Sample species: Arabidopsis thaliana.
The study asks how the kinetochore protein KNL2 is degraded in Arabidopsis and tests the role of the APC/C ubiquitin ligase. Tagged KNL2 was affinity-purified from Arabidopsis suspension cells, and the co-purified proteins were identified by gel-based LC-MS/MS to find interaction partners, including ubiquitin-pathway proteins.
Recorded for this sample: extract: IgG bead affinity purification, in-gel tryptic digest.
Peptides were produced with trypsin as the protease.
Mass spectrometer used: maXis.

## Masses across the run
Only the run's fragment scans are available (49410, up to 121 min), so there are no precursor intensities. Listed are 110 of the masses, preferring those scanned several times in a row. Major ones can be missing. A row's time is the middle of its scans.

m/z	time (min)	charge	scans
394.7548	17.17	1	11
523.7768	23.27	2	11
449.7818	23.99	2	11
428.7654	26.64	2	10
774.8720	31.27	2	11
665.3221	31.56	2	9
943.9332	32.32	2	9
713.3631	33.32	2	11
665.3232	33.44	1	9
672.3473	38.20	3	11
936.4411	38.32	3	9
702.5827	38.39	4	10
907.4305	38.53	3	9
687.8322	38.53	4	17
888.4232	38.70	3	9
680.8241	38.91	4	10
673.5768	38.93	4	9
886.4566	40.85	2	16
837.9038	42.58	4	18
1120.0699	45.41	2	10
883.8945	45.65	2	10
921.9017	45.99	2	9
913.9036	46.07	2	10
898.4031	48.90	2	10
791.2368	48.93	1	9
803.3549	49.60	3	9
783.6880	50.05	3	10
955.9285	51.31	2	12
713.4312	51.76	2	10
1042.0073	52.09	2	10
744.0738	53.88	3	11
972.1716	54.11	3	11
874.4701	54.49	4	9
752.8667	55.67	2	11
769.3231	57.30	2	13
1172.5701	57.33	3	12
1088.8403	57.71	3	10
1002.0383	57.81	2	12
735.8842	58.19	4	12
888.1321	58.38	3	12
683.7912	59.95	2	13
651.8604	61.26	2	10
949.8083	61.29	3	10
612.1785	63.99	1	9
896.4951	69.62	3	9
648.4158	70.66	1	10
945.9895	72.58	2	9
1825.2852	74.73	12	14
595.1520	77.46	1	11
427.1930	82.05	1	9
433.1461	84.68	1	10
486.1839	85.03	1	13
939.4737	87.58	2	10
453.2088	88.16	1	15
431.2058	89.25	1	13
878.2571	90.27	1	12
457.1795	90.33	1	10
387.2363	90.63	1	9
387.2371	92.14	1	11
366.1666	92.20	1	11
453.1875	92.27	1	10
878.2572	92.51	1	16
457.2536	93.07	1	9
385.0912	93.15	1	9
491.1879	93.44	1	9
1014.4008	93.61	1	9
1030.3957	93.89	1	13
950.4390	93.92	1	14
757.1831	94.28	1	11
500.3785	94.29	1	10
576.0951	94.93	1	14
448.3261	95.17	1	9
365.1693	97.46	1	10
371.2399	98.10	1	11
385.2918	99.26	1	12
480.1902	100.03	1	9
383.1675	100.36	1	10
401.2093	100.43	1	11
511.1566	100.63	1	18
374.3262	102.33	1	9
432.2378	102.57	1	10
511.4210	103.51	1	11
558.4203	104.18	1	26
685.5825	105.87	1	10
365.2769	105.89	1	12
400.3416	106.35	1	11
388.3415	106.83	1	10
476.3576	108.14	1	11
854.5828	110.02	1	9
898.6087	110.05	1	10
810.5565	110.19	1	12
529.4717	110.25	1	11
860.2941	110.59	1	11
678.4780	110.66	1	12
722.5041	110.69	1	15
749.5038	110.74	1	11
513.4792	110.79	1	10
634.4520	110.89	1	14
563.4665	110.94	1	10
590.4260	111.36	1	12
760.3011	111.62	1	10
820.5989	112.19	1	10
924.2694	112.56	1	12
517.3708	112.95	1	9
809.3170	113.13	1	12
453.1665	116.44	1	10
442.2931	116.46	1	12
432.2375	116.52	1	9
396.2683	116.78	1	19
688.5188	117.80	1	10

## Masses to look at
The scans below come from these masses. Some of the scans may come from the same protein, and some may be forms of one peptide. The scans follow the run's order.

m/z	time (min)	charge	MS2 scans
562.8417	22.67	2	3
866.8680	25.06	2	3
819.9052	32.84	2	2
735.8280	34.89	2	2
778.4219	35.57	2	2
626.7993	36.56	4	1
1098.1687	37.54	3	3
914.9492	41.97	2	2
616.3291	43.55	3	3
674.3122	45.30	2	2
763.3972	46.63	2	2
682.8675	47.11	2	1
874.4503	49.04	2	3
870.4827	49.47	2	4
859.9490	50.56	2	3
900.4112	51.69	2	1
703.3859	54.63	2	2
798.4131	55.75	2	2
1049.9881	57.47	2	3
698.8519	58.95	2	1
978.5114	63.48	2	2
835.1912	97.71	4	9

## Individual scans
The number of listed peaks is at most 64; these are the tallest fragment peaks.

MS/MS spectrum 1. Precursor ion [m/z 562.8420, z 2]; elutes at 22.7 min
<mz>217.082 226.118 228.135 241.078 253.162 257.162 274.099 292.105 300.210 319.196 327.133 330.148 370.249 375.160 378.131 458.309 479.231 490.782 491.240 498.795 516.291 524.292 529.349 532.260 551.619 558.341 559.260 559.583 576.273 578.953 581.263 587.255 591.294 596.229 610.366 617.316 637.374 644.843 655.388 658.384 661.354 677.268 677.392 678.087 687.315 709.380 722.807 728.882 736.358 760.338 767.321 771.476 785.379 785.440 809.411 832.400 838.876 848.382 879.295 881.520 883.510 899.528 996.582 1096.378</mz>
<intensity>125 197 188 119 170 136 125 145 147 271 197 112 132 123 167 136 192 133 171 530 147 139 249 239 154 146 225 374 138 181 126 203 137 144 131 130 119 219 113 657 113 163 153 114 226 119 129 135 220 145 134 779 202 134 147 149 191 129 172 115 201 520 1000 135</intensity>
Assigned peaks:
458.31	y4
529.35	y5 +A
658.38	y6 +E
771.48	y7 +I
899.53	y8 +Q
996.58	y9 +P
498.80	y9^2+
257.16	y2-NH3
370.25	y3-NH3
881.52	y8-H2O
Putative peptide: KPQIEAAIVR (confidence 99%)
Source protein: Cullin-3A (CUL3A, Q9ZVH4) (or a close relative)

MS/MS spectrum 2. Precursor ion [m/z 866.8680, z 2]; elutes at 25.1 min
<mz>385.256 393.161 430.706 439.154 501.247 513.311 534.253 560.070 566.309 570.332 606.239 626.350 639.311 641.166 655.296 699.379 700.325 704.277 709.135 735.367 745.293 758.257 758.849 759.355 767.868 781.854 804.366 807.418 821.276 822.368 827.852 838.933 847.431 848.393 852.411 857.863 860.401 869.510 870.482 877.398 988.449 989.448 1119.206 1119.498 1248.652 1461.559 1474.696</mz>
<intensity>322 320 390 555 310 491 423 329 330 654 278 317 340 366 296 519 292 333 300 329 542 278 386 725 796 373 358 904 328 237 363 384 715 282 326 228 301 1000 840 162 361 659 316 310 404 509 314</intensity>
Assigned peaks:
860.40	y7
430.71	y7^2+
988.45	y8 +Q
745.29	b6
857.86	precursor-H2O^2+
Putative peptide: FMSSYEQNVQPC(cam)DK (confidence 30%)
Source protein: non-specific serine/threonine protein kinase (AXX17_At5g34580, A0A178UDQ7), if the peptide is right

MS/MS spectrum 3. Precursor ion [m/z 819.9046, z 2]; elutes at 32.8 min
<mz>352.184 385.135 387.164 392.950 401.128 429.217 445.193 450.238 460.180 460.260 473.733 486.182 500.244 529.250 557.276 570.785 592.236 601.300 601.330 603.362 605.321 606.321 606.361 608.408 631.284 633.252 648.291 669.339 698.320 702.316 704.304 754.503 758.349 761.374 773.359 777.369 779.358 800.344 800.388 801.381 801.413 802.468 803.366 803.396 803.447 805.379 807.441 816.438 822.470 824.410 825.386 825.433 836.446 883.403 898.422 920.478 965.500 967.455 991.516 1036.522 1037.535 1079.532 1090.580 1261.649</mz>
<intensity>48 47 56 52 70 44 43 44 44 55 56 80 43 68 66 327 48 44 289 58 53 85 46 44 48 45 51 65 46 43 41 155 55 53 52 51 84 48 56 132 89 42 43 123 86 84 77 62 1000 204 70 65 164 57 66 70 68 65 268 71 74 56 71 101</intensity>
Assigned peaks:
606.32	y5
920.48	y8 +SQV
991.52	y9 +A
1090.58	y10 +V
1261.65	y12 +GN
648.29	b6
702.32	b7-NH3
Putative peptide: TEFGNVASQVQTTTR (confidence 90%)
Source protein: Pre-mRNA-splicing factor ATP-dependent RNA helicase DEAH10 (RID1, F4IE66)

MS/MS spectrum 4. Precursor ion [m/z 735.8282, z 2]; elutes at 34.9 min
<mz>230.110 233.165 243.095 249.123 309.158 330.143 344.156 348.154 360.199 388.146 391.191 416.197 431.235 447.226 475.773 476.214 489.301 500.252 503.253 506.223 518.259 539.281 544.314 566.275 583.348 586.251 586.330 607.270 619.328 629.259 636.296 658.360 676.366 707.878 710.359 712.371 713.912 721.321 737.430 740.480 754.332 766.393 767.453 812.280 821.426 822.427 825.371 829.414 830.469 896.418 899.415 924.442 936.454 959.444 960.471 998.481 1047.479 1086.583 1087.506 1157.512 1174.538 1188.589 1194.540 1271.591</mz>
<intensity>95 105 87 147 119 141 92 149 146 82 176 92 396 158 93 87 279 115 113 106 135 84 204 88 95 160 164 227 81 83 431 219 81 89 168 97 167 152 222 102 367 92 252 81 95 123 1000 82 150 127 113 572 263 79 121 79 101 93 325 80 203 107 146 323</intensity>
Assigned peaks:
360.20	y3 +ANR
431.24	y4 +A
544.31	y5 +L
658.36	y6 +N
821.43	y7 +Y
936.45	y8 +D
1194.54	y10 +EE
1047.48	y9-H2O
388.15	b3-H2O
249.12	a2
Putative peptide: EFEEDYNLAANR (confidence 99%)
Source protein: Kinesin-like protein KIN-13A (KIN13A, Q940B8)

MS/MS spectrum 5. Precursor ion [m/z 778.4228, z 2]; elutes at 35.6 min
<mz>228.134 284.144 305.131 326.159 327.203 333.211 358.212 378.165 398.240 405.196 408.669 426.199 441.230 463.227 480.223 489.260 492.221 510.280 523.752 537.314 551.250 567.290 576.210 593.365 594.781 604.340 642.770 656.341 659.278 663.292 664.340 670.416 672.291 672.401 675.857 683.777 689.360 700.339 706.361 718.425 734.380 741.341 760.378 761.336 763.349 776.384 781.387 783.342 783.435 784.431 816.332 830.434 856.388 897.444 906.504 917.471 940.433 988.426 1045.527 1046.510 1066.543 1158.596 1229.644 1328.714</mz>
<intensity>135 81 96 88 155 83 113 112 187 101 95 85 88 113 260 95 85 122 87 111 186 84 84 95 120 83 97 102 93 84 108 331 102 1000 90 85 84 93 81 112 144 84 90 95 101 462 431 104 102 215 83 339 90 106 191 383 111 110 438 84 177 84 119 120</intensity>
Assigned peaks:
604.34	y6
830.43	y8 +PE
917.47	y9 +S
1045.53	y10 +Q
1158.60	y11 +I
1229.64	y12 +A
1328.71	y13 +V
228.13	b2 +VQ
327.20	b3 +V
398.24	b4 +A
656.34	y13-NH3^2+
Putative peptide: VQVAIQSPEGITSAR (confidence 99%)
Source protein: PX domain-containing protein EREX (EREX, Q9LSB9)

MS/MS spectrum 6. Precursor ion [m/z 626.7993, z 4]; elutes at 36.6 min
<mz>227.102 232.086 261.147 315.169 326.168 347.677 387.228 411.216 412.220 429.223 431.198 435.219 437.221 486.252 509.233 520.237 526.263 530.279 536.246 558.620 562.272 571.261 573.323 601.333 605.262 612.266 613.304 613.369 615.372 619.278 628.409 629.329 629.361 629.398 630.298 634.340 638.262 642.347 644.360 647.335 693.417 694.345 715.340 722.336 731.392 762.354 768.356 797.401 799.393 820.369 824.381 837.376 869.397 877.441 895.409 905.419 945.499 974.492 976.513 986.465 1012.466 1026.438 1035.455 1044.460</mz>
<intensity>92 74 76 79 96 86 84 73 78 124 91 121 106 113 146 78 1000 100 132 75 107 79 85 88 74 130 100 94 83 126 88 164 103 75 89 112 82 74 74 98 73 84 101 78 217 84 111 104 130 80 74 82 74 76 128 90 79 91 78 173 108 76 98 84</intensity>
Assigned peaks:
573.32	y5
644.36	y6 +A
731.39	y7 +S
905.42	y16^2+
315.17	b3 +KAD
412.22	b4 +P
526.26	b5 +N
694.35	b7 +PA
347.68	b7^2+
509.23	b5-NH3
326.17	internal PEV
520.24	internal EDKF
Putative peptide: KADPNPASDVEDKFEESAPEVTK isolated at M+1 (confidence 90%)
Source protein: Uncharacterized protein F14G9.10 (F14G9.10, Q9C7K4)

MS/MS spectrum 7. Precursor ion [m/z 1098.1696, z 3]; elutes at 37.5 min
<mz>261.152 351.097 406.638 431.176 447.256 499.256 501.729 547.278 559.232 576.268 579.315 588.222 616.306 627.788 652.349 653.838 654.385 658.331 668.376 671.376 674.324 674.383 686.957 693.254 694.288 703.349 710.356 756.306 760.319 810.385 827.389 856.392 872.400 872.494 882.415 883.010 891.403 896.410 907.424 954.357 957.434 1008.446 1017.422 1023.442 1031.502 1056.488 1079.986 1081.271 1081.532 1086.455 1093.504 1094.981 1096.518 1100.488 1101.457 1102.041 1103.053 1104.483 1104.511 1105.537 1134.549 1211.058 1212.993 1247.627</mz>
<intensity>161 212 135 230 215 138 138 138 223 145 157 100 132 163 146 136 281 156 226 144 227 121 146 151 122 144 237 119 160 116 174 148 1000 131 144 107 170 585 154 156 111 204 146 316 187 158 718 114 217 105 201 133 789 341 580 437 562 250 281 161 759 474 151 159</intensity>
Assigned peaks:
261.15	y2 +NK
447.26	y4 +SV
674.38	y6 +NL
1134.55	y10
1247.63	y11 +L
703.35	y13^2+ +GT
1211.06	y22^2+
431.18	b4
559.23	b5 +Q
872.40	b8 +EAL
1056.49	b10 +PS
1023.44	b19^2+
1079.99	b20^2+ +L
Putative peptide: SDVEQEALPSETNKDDEGTLPSM(ox)ENLSVNK (confidence 90%)
Source protein: Uncharacterized protein F14G9.10 (F14G9.10, Q9C7K4)

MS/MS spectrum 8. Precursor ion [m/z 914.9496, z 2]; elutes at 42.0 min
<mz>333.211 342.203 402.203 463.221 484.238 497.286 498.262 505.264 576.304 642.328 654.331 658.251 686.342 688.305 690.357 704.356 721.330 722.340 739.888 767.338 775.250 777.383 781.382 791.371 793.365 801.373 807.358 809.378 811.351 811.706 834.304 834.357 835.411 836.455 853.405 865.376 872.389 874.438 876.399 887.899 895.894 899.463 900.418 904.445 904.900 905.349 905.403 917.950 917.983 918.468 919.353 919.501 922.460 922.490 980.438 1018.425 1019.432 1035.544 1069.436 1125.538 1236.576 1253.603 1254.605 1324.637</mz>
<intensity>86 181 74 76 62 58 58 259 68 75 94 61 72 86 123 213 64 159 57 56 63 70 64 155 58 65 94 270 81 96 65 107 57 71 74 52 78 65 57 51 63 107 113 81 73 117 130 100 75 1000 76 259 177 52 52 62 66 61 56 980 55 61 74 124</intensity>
Assigned peaks:
333.21	y3 +VSK
1125.54	y11
1253.60	y12 +Q
1324.64	y13 +A
342.20	b3 +DLL
505.26	b4 +Y
576.30	b5 +A
704.36	b6 +Q
1236.58	y12-NH3
686.34	b6-H2O
1254.61	y12 isotope
Putative peptide: DLLYAQPADSSTAYVSK (confidence 90%)
Source protein: Uncharacterized protein AT4g20720 (F21C20.70, Q9SVH5)

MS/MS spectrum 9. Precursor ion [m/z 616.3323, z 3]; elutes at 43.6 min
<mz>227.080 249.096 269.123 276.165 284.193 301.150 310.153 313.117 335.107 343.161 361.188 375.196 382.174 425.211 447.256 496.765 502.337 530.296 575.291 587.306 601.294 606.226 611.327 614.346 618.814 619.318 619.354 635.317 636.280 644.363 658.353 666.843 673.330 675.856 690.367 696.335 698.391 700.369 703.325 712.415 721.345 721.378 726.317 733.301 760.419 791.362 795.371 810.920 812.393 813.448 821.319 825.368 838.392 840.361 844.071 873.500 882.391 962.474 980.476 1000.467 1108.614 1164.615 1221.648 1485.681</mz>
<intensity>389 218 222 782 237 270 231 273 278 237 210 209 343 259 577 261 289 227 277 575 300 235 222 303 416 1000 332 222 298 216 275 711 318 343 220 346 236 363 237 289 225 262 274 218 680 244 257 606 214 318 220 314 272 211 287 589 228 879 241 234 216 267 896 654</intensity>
Assigned peaks:
502.34	y4
760.42	y6 +EE
873.50	y7 +L
1164.62	y10 +GSF
1221.65	y11 +G
611.33	y11^2+
810.92	y15^2+
614.35	y5-NH3
666.84	y12-NH3^2+
Putative peptide: LIEAAQGGSFLEELNKK (confidence 90%)
Source protein: Cullin-3A (CUL3A, Q9ZVH4)

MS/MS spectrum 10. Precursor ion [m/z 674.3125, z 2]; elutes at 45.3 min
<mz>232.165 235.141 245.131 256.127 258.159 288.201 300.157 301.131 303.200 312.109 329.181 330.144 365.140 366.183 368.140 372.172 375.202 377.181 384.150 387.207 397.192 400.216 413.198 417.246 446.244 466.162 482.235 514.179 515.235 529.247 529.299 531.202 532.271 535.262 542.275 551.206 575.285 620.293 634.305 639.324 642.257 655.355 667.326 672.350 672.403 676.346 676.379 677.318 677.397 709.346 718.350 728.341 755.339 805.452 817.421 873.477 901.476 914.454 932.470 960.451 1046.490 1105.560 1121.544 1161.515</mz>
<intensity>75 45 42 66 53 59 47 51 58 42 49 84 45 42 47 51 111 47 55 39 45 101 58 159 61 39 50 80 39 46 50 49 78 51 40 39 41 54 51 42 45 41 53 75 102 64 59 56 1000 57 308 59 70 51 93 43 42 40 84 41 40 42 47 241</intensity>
Assigned peaks:
288.20	y2 +IR
417.25	y3 +E
532.27	y4 +D
718.35	y5 +W
817.42	y6 +V
1046.49	y8 +DN
1161.52	y9 +D
531.20	b5
400.22	y3-NH3
515.24	y8-NH3^2+
514.18	b5-NH3
Putative peptide: SVDDNVWDEIR (confidence 99%)
Source protein: Uncharacterized protein F14G9.10 (F14G9.10, Q9C7K4)

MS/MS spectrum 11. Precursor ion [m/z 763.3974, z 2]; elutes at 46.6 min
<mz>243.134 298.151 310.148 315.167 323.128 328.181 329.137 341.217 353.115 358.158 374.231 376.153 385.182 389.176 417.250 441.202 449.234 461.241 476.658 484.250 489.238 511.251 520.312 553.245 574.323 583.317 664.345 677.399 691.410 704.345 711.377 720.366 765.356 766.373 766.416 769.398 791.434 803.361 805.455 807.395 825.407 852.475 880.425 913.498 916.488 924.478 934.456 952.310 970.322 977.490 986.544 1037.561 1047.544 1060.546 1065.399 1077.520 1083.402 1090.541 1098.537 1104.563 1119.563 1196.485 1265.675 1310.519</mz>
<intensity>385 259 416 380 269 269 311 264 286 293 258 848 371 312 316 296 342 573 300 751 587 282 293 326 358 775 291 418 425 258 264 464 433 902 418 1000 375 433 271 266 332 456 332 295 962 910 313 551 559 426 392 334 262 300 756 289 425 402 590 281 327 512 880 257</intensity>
Assigned peaks:
511.25	y4
825.41	y7 +NSL
924.48	y8 +V
1037.56	y9 +I
1265.68	y11 +DL
376.15	b3 +LM(ox)D
489.24	b4 +L
807.40	y7-H2O
461.24	a4
Putative peptide: LM(ox)DLIVNSLYSNK (confidence 99%)
Source protein: Heat shock protein 90-6, mitochondrial (HSP90-6, F4JFN3)

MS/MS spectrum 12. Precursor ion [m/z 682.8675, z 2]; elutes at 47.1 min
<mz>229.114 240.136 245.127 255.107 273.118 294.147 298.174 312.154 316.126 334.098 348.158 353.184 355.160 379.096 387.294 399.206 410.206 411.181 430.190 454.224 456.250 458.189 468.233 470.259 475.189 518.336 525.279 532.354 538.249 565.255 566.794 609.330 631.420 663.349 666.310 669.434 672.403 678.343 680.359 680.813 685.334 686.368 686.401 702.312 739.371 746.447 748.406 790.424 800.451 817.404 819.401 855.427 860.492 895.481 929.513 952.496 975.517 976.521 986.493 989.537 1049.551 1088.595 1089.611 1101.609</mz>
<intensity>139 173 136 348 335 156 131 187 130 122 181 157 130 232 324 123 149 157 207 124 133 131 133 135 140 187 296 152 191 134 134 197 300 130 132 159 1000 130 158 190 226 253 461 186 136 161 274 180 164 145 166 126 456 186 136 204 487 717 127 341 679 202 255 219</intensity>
Assigned peaks:
748.41	y6
895.48	y7 +F
952.50	y8 +G
1049.55	y9 +P
525.28	y9^2+
470.26	b5
566.79	y10-H2O^2+
298.17	b3-H2O
Putative peptide: ITTPGFQANLFR (confidence 90%)
Source protein: Peptide-N(4)-(N-acetyl-beta-glucosaminyl)asparagine amidase (PNG1, Q9FGY9)

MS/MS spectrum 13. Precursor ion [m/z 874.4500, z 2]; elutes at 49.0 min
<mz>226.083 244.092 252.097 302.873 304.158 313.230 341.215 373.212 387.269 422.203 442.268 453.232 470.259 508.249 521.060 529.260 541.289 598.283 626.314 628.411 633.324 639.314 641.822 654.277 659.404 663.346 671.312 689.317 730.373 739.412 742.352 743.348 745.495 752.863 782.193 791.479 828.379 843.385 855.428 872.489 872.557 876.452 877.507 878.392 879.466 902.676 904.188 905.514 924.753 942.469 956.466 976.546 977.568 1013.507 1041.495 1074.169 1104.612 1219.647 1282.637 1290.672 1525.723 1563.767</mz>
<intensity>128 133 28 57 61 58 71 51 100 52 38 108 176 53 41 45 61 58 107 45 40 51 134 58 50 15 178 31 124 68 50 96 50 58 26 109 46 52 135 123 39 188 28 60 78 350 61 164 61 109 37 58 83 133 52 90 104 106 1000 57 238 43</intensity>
Assigned peaks:
387.27	y3 +VLR
628.41	y6 +GLA
791.48	y7 +Y
905.51	y8 +N
976.55	y9 +A
1104.61	y10 +Q
1219.65	y11 +D
1290.67	y12 +A
1563.77	y15 +SDA
529.26	b6
843.39	b9 +DQA
Putative peptide: ALSDAADQANYGLAVLR (confidence 99%)
Source protein: Exportin-2 (CAS, Q9ZPY7)

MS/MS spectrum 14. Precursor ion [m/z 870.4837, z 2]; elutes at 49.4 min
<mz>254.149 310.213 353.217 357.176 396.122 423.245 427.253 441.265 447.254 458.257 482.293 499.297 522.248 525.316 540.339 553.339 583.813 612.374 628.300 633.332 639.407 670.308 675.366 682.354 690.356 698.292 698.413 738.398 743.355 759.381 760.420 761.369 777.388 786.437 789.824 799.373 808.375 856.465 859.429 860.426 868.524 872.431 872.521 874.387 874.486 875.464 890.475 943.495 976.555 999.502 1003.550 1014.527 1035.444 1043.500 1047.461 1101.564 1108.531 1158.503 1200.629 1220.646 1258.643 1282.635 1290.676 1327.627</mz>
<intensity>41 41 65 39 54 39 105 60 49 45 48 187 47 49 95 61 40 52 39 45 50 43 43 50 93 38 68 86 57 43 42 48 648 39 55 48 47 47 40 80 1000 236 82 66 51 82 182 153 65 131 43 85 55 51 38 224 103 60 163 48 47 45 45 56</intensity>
Assigned peaks:
499.30	y5
856.47	y9
943.50	y10 +S
1014.53	y11 +A
1101.56	y12 +S
1200.63	y13 +V
427.25	b4
540.34	b5 +I
639.41	b6 +V
Putative peptide: VLVDIVSASANATPGLGR (confidence 90%)
Source protein: Dynamin-2B (DRP2B, Q9LQ55) (or a close relative)

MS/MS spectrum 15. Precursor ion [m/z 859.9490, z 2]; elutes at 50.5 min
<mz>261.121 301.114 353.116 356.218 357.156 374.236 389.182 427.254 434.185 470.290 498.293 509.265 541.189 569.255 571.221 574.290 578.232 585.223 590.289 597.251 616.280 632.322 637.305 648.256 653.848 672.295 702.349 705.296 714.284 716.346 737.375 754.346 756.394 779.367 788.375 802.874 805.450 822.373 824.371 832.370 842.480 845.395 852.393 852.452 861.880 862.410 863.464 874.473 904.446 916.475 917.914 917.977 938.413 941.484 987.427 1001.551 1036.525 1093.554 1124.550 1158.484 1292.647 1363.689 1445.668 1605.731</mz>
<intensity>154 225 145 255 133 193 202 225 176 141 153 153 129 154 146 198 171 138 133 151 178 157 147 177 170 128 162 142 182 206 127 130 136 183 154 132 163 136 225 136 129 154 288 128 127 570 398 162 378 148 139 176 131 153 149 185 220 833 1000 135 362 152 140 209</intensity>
Compared with scan 9, this peptide measures about 128.09 Da lighter. Shifted by that mass: that scan's y4 to 374.24 (y3 here), y6 to 632.32 (y5 here), y10 to 1036.53 (y9 here), y11 to 1093.55 (y10 here).
Assigned peaks:
374.24	y3 +LNK
632.32	y5 +EE
1036.53	y9
1093.55	y10 +G
1292.65	y12 +AQ
1363.69	y13 +A
356.22	b3 +LIE
427.25	b4 +A
498.29	b5 +A
874.47	y7-H2O
Putative peptide: LIEAAQGGSFLEELNK (confidence 90%)
Source protein: Cullin-3A (CUL3A, Q9ZVH4)

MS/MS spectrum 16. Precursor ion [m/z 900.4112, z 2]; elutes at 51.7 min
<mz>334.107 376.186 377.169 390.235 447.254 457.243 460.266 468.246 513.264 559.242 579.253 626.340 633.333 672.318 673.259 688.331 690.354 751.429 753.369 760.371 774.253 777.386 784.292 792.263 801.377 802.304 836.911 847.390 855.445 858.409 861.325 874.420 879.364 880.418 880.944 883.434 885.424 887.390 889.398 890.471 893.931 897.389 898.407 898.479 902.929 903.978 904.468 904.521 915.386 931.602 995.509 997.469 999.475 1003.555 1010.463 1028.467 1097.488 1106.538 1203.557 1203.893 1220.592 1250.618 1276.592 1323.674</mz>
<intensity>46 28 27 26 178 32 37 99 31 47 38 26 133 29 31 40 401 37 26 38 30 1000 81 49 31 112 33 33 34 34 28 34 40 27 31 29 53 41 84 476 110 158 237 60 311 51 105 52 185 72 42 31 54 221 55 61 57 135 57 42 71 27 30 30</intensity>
Assigned peaks:
377.17	y3 +DDK
1106.54	y10
1220.59	y11 +N
334.11	b3 +MSD
1203.56	y11-NH3
Putative peptide: MSDFVNPDAGYLLDDK (confidence 90%)
Source protein: hypothetical protein (AT9943_LOCUS7649, A0A7G2EBP1)

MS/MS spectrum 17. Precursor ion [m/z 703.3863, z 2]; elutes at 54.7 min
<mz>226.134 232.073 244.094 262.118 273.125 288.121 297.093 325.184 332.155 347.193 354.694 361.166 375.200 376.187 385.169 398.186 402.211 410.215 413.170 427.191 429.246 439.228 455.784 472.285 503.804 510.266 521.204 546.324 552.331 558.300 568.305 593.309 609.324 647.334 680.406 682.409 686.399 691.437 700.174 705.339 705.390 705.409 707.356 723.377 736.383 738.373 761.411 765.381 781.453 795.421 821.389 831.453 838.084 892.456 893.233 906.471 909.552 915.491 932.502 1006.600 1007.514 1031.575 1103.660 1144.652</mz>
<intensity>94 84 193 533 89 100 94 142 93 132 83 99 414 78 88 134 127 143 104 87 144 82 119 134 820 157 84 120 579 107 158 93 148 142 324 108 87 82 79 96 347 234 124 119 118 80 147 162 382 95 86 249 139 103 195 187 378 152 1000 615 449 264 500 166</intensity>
Assigned peaks:
347.19	y3 +EAK
647.33	y6 +SNV
831.45	y8 +AL
932.50	y9 +T
1031.58	y10 +V
1144.65	y11 +L
262.12	b2 +FN
375.20	b3 +L
Putative peptide: FNLVTALSNVEAK (confidence 99%)
Source protein: ADP-ribosylation factor GTPase-activating protein AGD3 (AGD3, Q5W7F2)
Probable co-eluting peptide: LSVPPPLNLPSLR/2 at m/z 701.92, with y4 472.29, y8 909.55, y9 1006.60, y10 1103.66

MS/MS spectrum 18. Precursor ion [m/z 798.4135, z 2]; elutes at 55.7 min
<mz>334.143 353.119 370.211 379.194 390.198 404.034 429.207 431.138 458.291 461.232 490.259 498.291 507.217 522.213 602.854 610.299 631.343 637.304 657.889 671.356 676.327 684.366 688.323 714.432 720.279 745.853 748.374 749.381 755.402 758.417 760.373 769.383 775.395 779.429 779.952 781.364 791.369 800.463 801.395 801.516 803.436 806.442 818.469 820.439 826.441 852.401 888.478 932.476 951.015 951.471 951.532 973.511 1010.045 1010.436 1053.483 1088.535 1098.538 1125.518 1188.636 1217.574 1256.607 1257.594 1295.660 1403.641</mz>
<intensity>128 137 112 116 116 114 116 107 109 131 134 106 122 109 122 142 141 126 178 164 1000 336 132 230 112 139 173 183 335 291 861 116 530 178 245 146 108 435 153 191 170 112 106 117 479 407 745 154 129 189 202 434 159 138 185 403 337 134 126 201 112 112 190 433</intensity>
Assigned peaks:
781.36	y6
852.40	y7 +A
951.47	y8 +V
1098.54	y9 +F
498.29	b5
Putative peptide: ITSPVFVAGEC(cam)FLR (confidence 90%)
Source protein: hypothetical protein (AT9943_LOCUS7649, A0A7G2EBP1)

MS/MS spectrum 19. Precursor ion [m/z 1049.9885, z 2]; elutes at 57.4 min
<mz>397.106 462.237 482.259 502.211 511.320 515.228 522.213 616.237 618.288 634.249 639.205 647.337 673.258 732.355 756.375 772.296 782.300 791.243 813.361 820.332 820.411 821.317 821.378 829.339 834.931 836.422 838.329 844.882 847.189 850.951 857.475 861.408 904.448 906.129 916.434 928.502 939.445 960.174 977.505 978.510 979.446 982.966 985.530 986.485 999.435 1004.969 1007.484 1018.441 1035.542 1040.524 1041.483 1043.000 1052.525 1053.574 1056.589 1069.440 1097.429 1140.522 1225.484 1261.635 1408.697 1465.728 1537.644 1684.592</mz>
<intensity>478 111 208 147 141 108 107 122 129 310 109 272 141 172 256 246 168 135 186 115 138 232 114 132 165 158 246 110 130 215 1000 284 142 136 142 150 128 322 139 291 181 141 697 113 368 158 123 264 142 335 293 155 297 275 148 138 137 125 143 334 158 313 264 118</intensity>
Assigned peaks:
647.34	y6
857.48	y8 +PL
928.50	y9 +A
985.53	y10 +G
1261.64	y12 +FE
1408.70	y13 +F
1465.73	y14 +G
634.25	b5
838.33	b7 +GF
616.24	b5-H2O
673.26	b6-H2O
820.33	b7-H2O
821.32	b7-NH3
1097.43	b9-NH3
1225.48	b11-NH3
1041.48	precursor-NH3^2+
Putative peptide: ENENFGFFEGAPLSNADLK (confidence 90%)
Source protein: Uncharacterized protein AT4g20720 (F21C20.70, Q9SVH5)

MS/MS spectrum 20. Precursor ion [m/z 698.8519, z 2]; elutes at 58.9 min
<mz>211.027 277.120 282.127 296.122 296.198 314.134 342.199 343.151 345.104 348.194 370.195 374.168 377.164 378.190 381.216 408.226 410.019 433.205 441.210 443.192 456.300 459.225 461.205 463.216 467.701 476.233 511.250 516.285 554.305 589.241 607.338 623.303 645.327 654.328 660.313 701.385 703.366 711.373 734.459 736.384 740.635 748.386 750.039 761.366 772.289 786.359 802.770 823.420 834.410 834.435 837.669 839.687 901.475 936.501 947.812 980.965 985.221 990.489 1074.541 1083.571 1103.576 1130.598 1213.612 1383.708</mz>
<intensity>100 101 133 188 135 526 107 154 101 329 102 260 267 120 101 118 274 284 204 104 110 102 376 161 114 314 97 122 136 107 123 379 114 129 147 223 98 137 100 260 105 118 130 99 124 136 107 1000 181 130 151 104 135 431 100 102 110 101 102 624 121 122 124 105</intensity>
Assigned peaks:
377.16	y3 +DDK
476.23	y4 +V
623.30	y5 +F
736.38	y6 +L
823.42	y7 +S
936.50	y8 +I
1083.57	y9 +F
314.13	b3 +SPE
461.21	b4 +F
296.12	b3-H2O
443.19	b4-H2O
433.21	a4
348.19	internal FIS
374.17	internal PEF
Putative peptide: SPEFISLFVDDK (confidence 99%)
Source protein: Cullin-3A (CUL3A, Q9ZVH4) (or a close relative)

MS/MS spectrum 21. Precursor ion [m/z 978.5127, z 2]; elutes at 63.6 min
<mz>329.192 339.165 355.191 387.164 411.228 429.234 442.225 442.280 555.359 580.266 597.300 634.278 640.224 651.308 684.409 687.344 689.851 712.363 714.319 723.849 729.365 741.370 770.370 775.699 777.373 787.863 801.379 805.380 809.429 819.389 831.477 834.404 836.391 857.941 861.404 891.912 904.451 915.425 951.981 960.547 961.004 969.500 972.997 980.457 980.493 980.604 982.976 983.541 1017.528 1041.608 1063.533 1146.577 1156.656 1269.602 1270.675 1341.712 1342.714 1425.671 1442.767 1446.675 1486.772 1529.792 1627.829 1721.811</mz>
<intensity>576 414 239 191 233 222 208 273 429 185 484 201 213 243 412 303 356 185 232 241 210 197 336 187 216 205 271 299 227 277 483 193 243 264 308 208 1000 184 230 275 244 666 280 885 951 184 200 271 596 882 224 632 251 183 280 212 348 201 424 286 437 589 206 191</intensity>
Assigned peaks:
329.19	y3 +GPR
442.28	y4 +L
555.36	y5 +I
684.41	y6 +E
831.48	y7 +F
1041.61	y9 +PL
1270.68	y11 +DN
1341.71	y12 +A
1442.77	y13 +T
1529.79	y14 +S
857.94	y16^2+ +NA
801.38	b8
915.43	b9 +N
1627.83	b15
339.17	b3-NH3
597.30	b6-H2O
969.50	precursor-H2O^2+
1342.71	y12 isotope
Putative peptide: QINASTADNPLFEILGPR (confidence 99%)
Source protein: Glycine-rich domain-containing protein 1 (GRDP1, Q9ZQ47)

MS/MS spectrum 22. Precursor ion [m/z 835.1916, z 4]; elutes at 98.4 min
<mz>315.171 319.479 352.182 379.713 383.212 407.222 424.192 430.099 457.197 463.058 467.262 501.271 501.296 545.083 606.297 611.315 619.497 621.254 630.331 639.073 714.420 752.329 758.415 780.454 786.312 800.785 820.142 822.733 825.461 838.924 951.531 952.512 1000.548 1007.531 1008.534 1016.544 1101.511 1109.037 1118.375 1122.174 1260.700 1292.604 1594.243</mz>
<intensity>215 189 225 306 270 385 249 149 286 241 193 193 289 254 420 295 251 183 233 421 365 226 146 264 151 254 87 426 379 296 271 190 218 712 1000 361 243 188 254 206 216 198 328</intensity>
Assigned peaks: -
Putative peptide: not identified

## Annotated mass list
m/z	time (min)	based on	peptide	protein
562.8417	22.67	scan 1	KPQIEAAIVR	CUL3A (or a close relative)
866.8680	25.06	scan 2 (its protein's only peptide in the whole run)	FMSSYEQNVQPC(cam)DK (only a guess)	non-specific serine/threonine protein kinase (A0A178UDQ7), if the peptide is right (rests on one peptide)
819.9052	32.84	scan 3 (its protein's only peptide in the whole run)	TEFGNVASQVQTTTR	RID1 (rests on one peptide)
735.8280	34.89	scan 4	EFEEDYNLAANR	KIN13A
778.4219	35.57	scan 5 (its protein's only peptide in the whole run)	VQVAIQSPEGITSAR	EREX (rests on one peptide)
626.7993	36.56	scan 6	KADPNPASDVEDKFEESAPEVTK isolated at M+1	F14G9.10
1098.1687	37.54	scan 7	SDVEQEALPSETNKDDEGTLPSM(ox)ENLSVNK	F14G9.10
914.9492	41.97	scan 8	DLLYAQPADSSTAYVSK	F21C20.70
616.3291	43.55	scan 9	LIEAAQGGSFLEELNKK	CUL3A
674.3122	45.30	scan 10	SVDDNVWDEIR	F14G9.10
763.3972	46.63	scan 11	LM(ox)DLIVNSLYSNK	HSP90-6
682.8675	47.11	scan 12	ITTPGFQANLFR	PNG1
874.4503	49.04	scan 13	ALSDAADQANYGLAVLR	CAS
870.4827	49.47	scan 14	VLVDIVSASANATPGLGR	DRP2B (or a close relative)
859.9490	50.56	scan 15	LIEAAQGGSFLEELNK	CUL3A
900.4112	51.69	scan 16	MSDFVNPDAGYLLDDK	hypothetical protein (A0A7G2EBP1)
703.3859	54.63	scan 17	FNLVTALSNVEAK	AGD3
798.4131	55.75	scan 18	ITSPVFVAGEC(cam)FLR	hypothetical protein (A0A7G2EBP1)
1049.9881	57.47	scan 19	ENENFGFFEGAPLSNADLK	F21C20.70
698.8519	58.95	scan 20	SPEFISLFVDDK	CUL3A (or a close relative)
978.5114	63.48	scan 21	QINASTADNPLFEILGPR	GRDP1
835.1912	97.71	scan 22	no label	-

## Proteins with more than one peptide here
- Scans 1, 9, 15 and 20: 4 peptides of Cullin-3A (CUL3A, Q9ZVH4). These scans cover residues 86-102, 375-386 and 664-673 of its 732 residues. 2 of the peptides could also come from a close relative.
- Scans 6, 7 and 10: 3 peptides of Uncharacterized protein F14G9.10 (F14G9.10, Q9C7K4). These scans cover residues 204-226, 430-459 and 634-644 of its 807 residues.
- Scans 8 and 19: 2 peptides of Uncharacterized protein AT4g20720 (F21C20.70, Q9SVH5). These scans cover residues 392-410 and 464-480 of its 758 residues.
- Scans 16 and 18: 2 peptides of hypothetical protein (AT9943_LOCUS7649, A0A7G2EBP1). These scans cover residues 235-248 and 327-342 of its 2646 residues.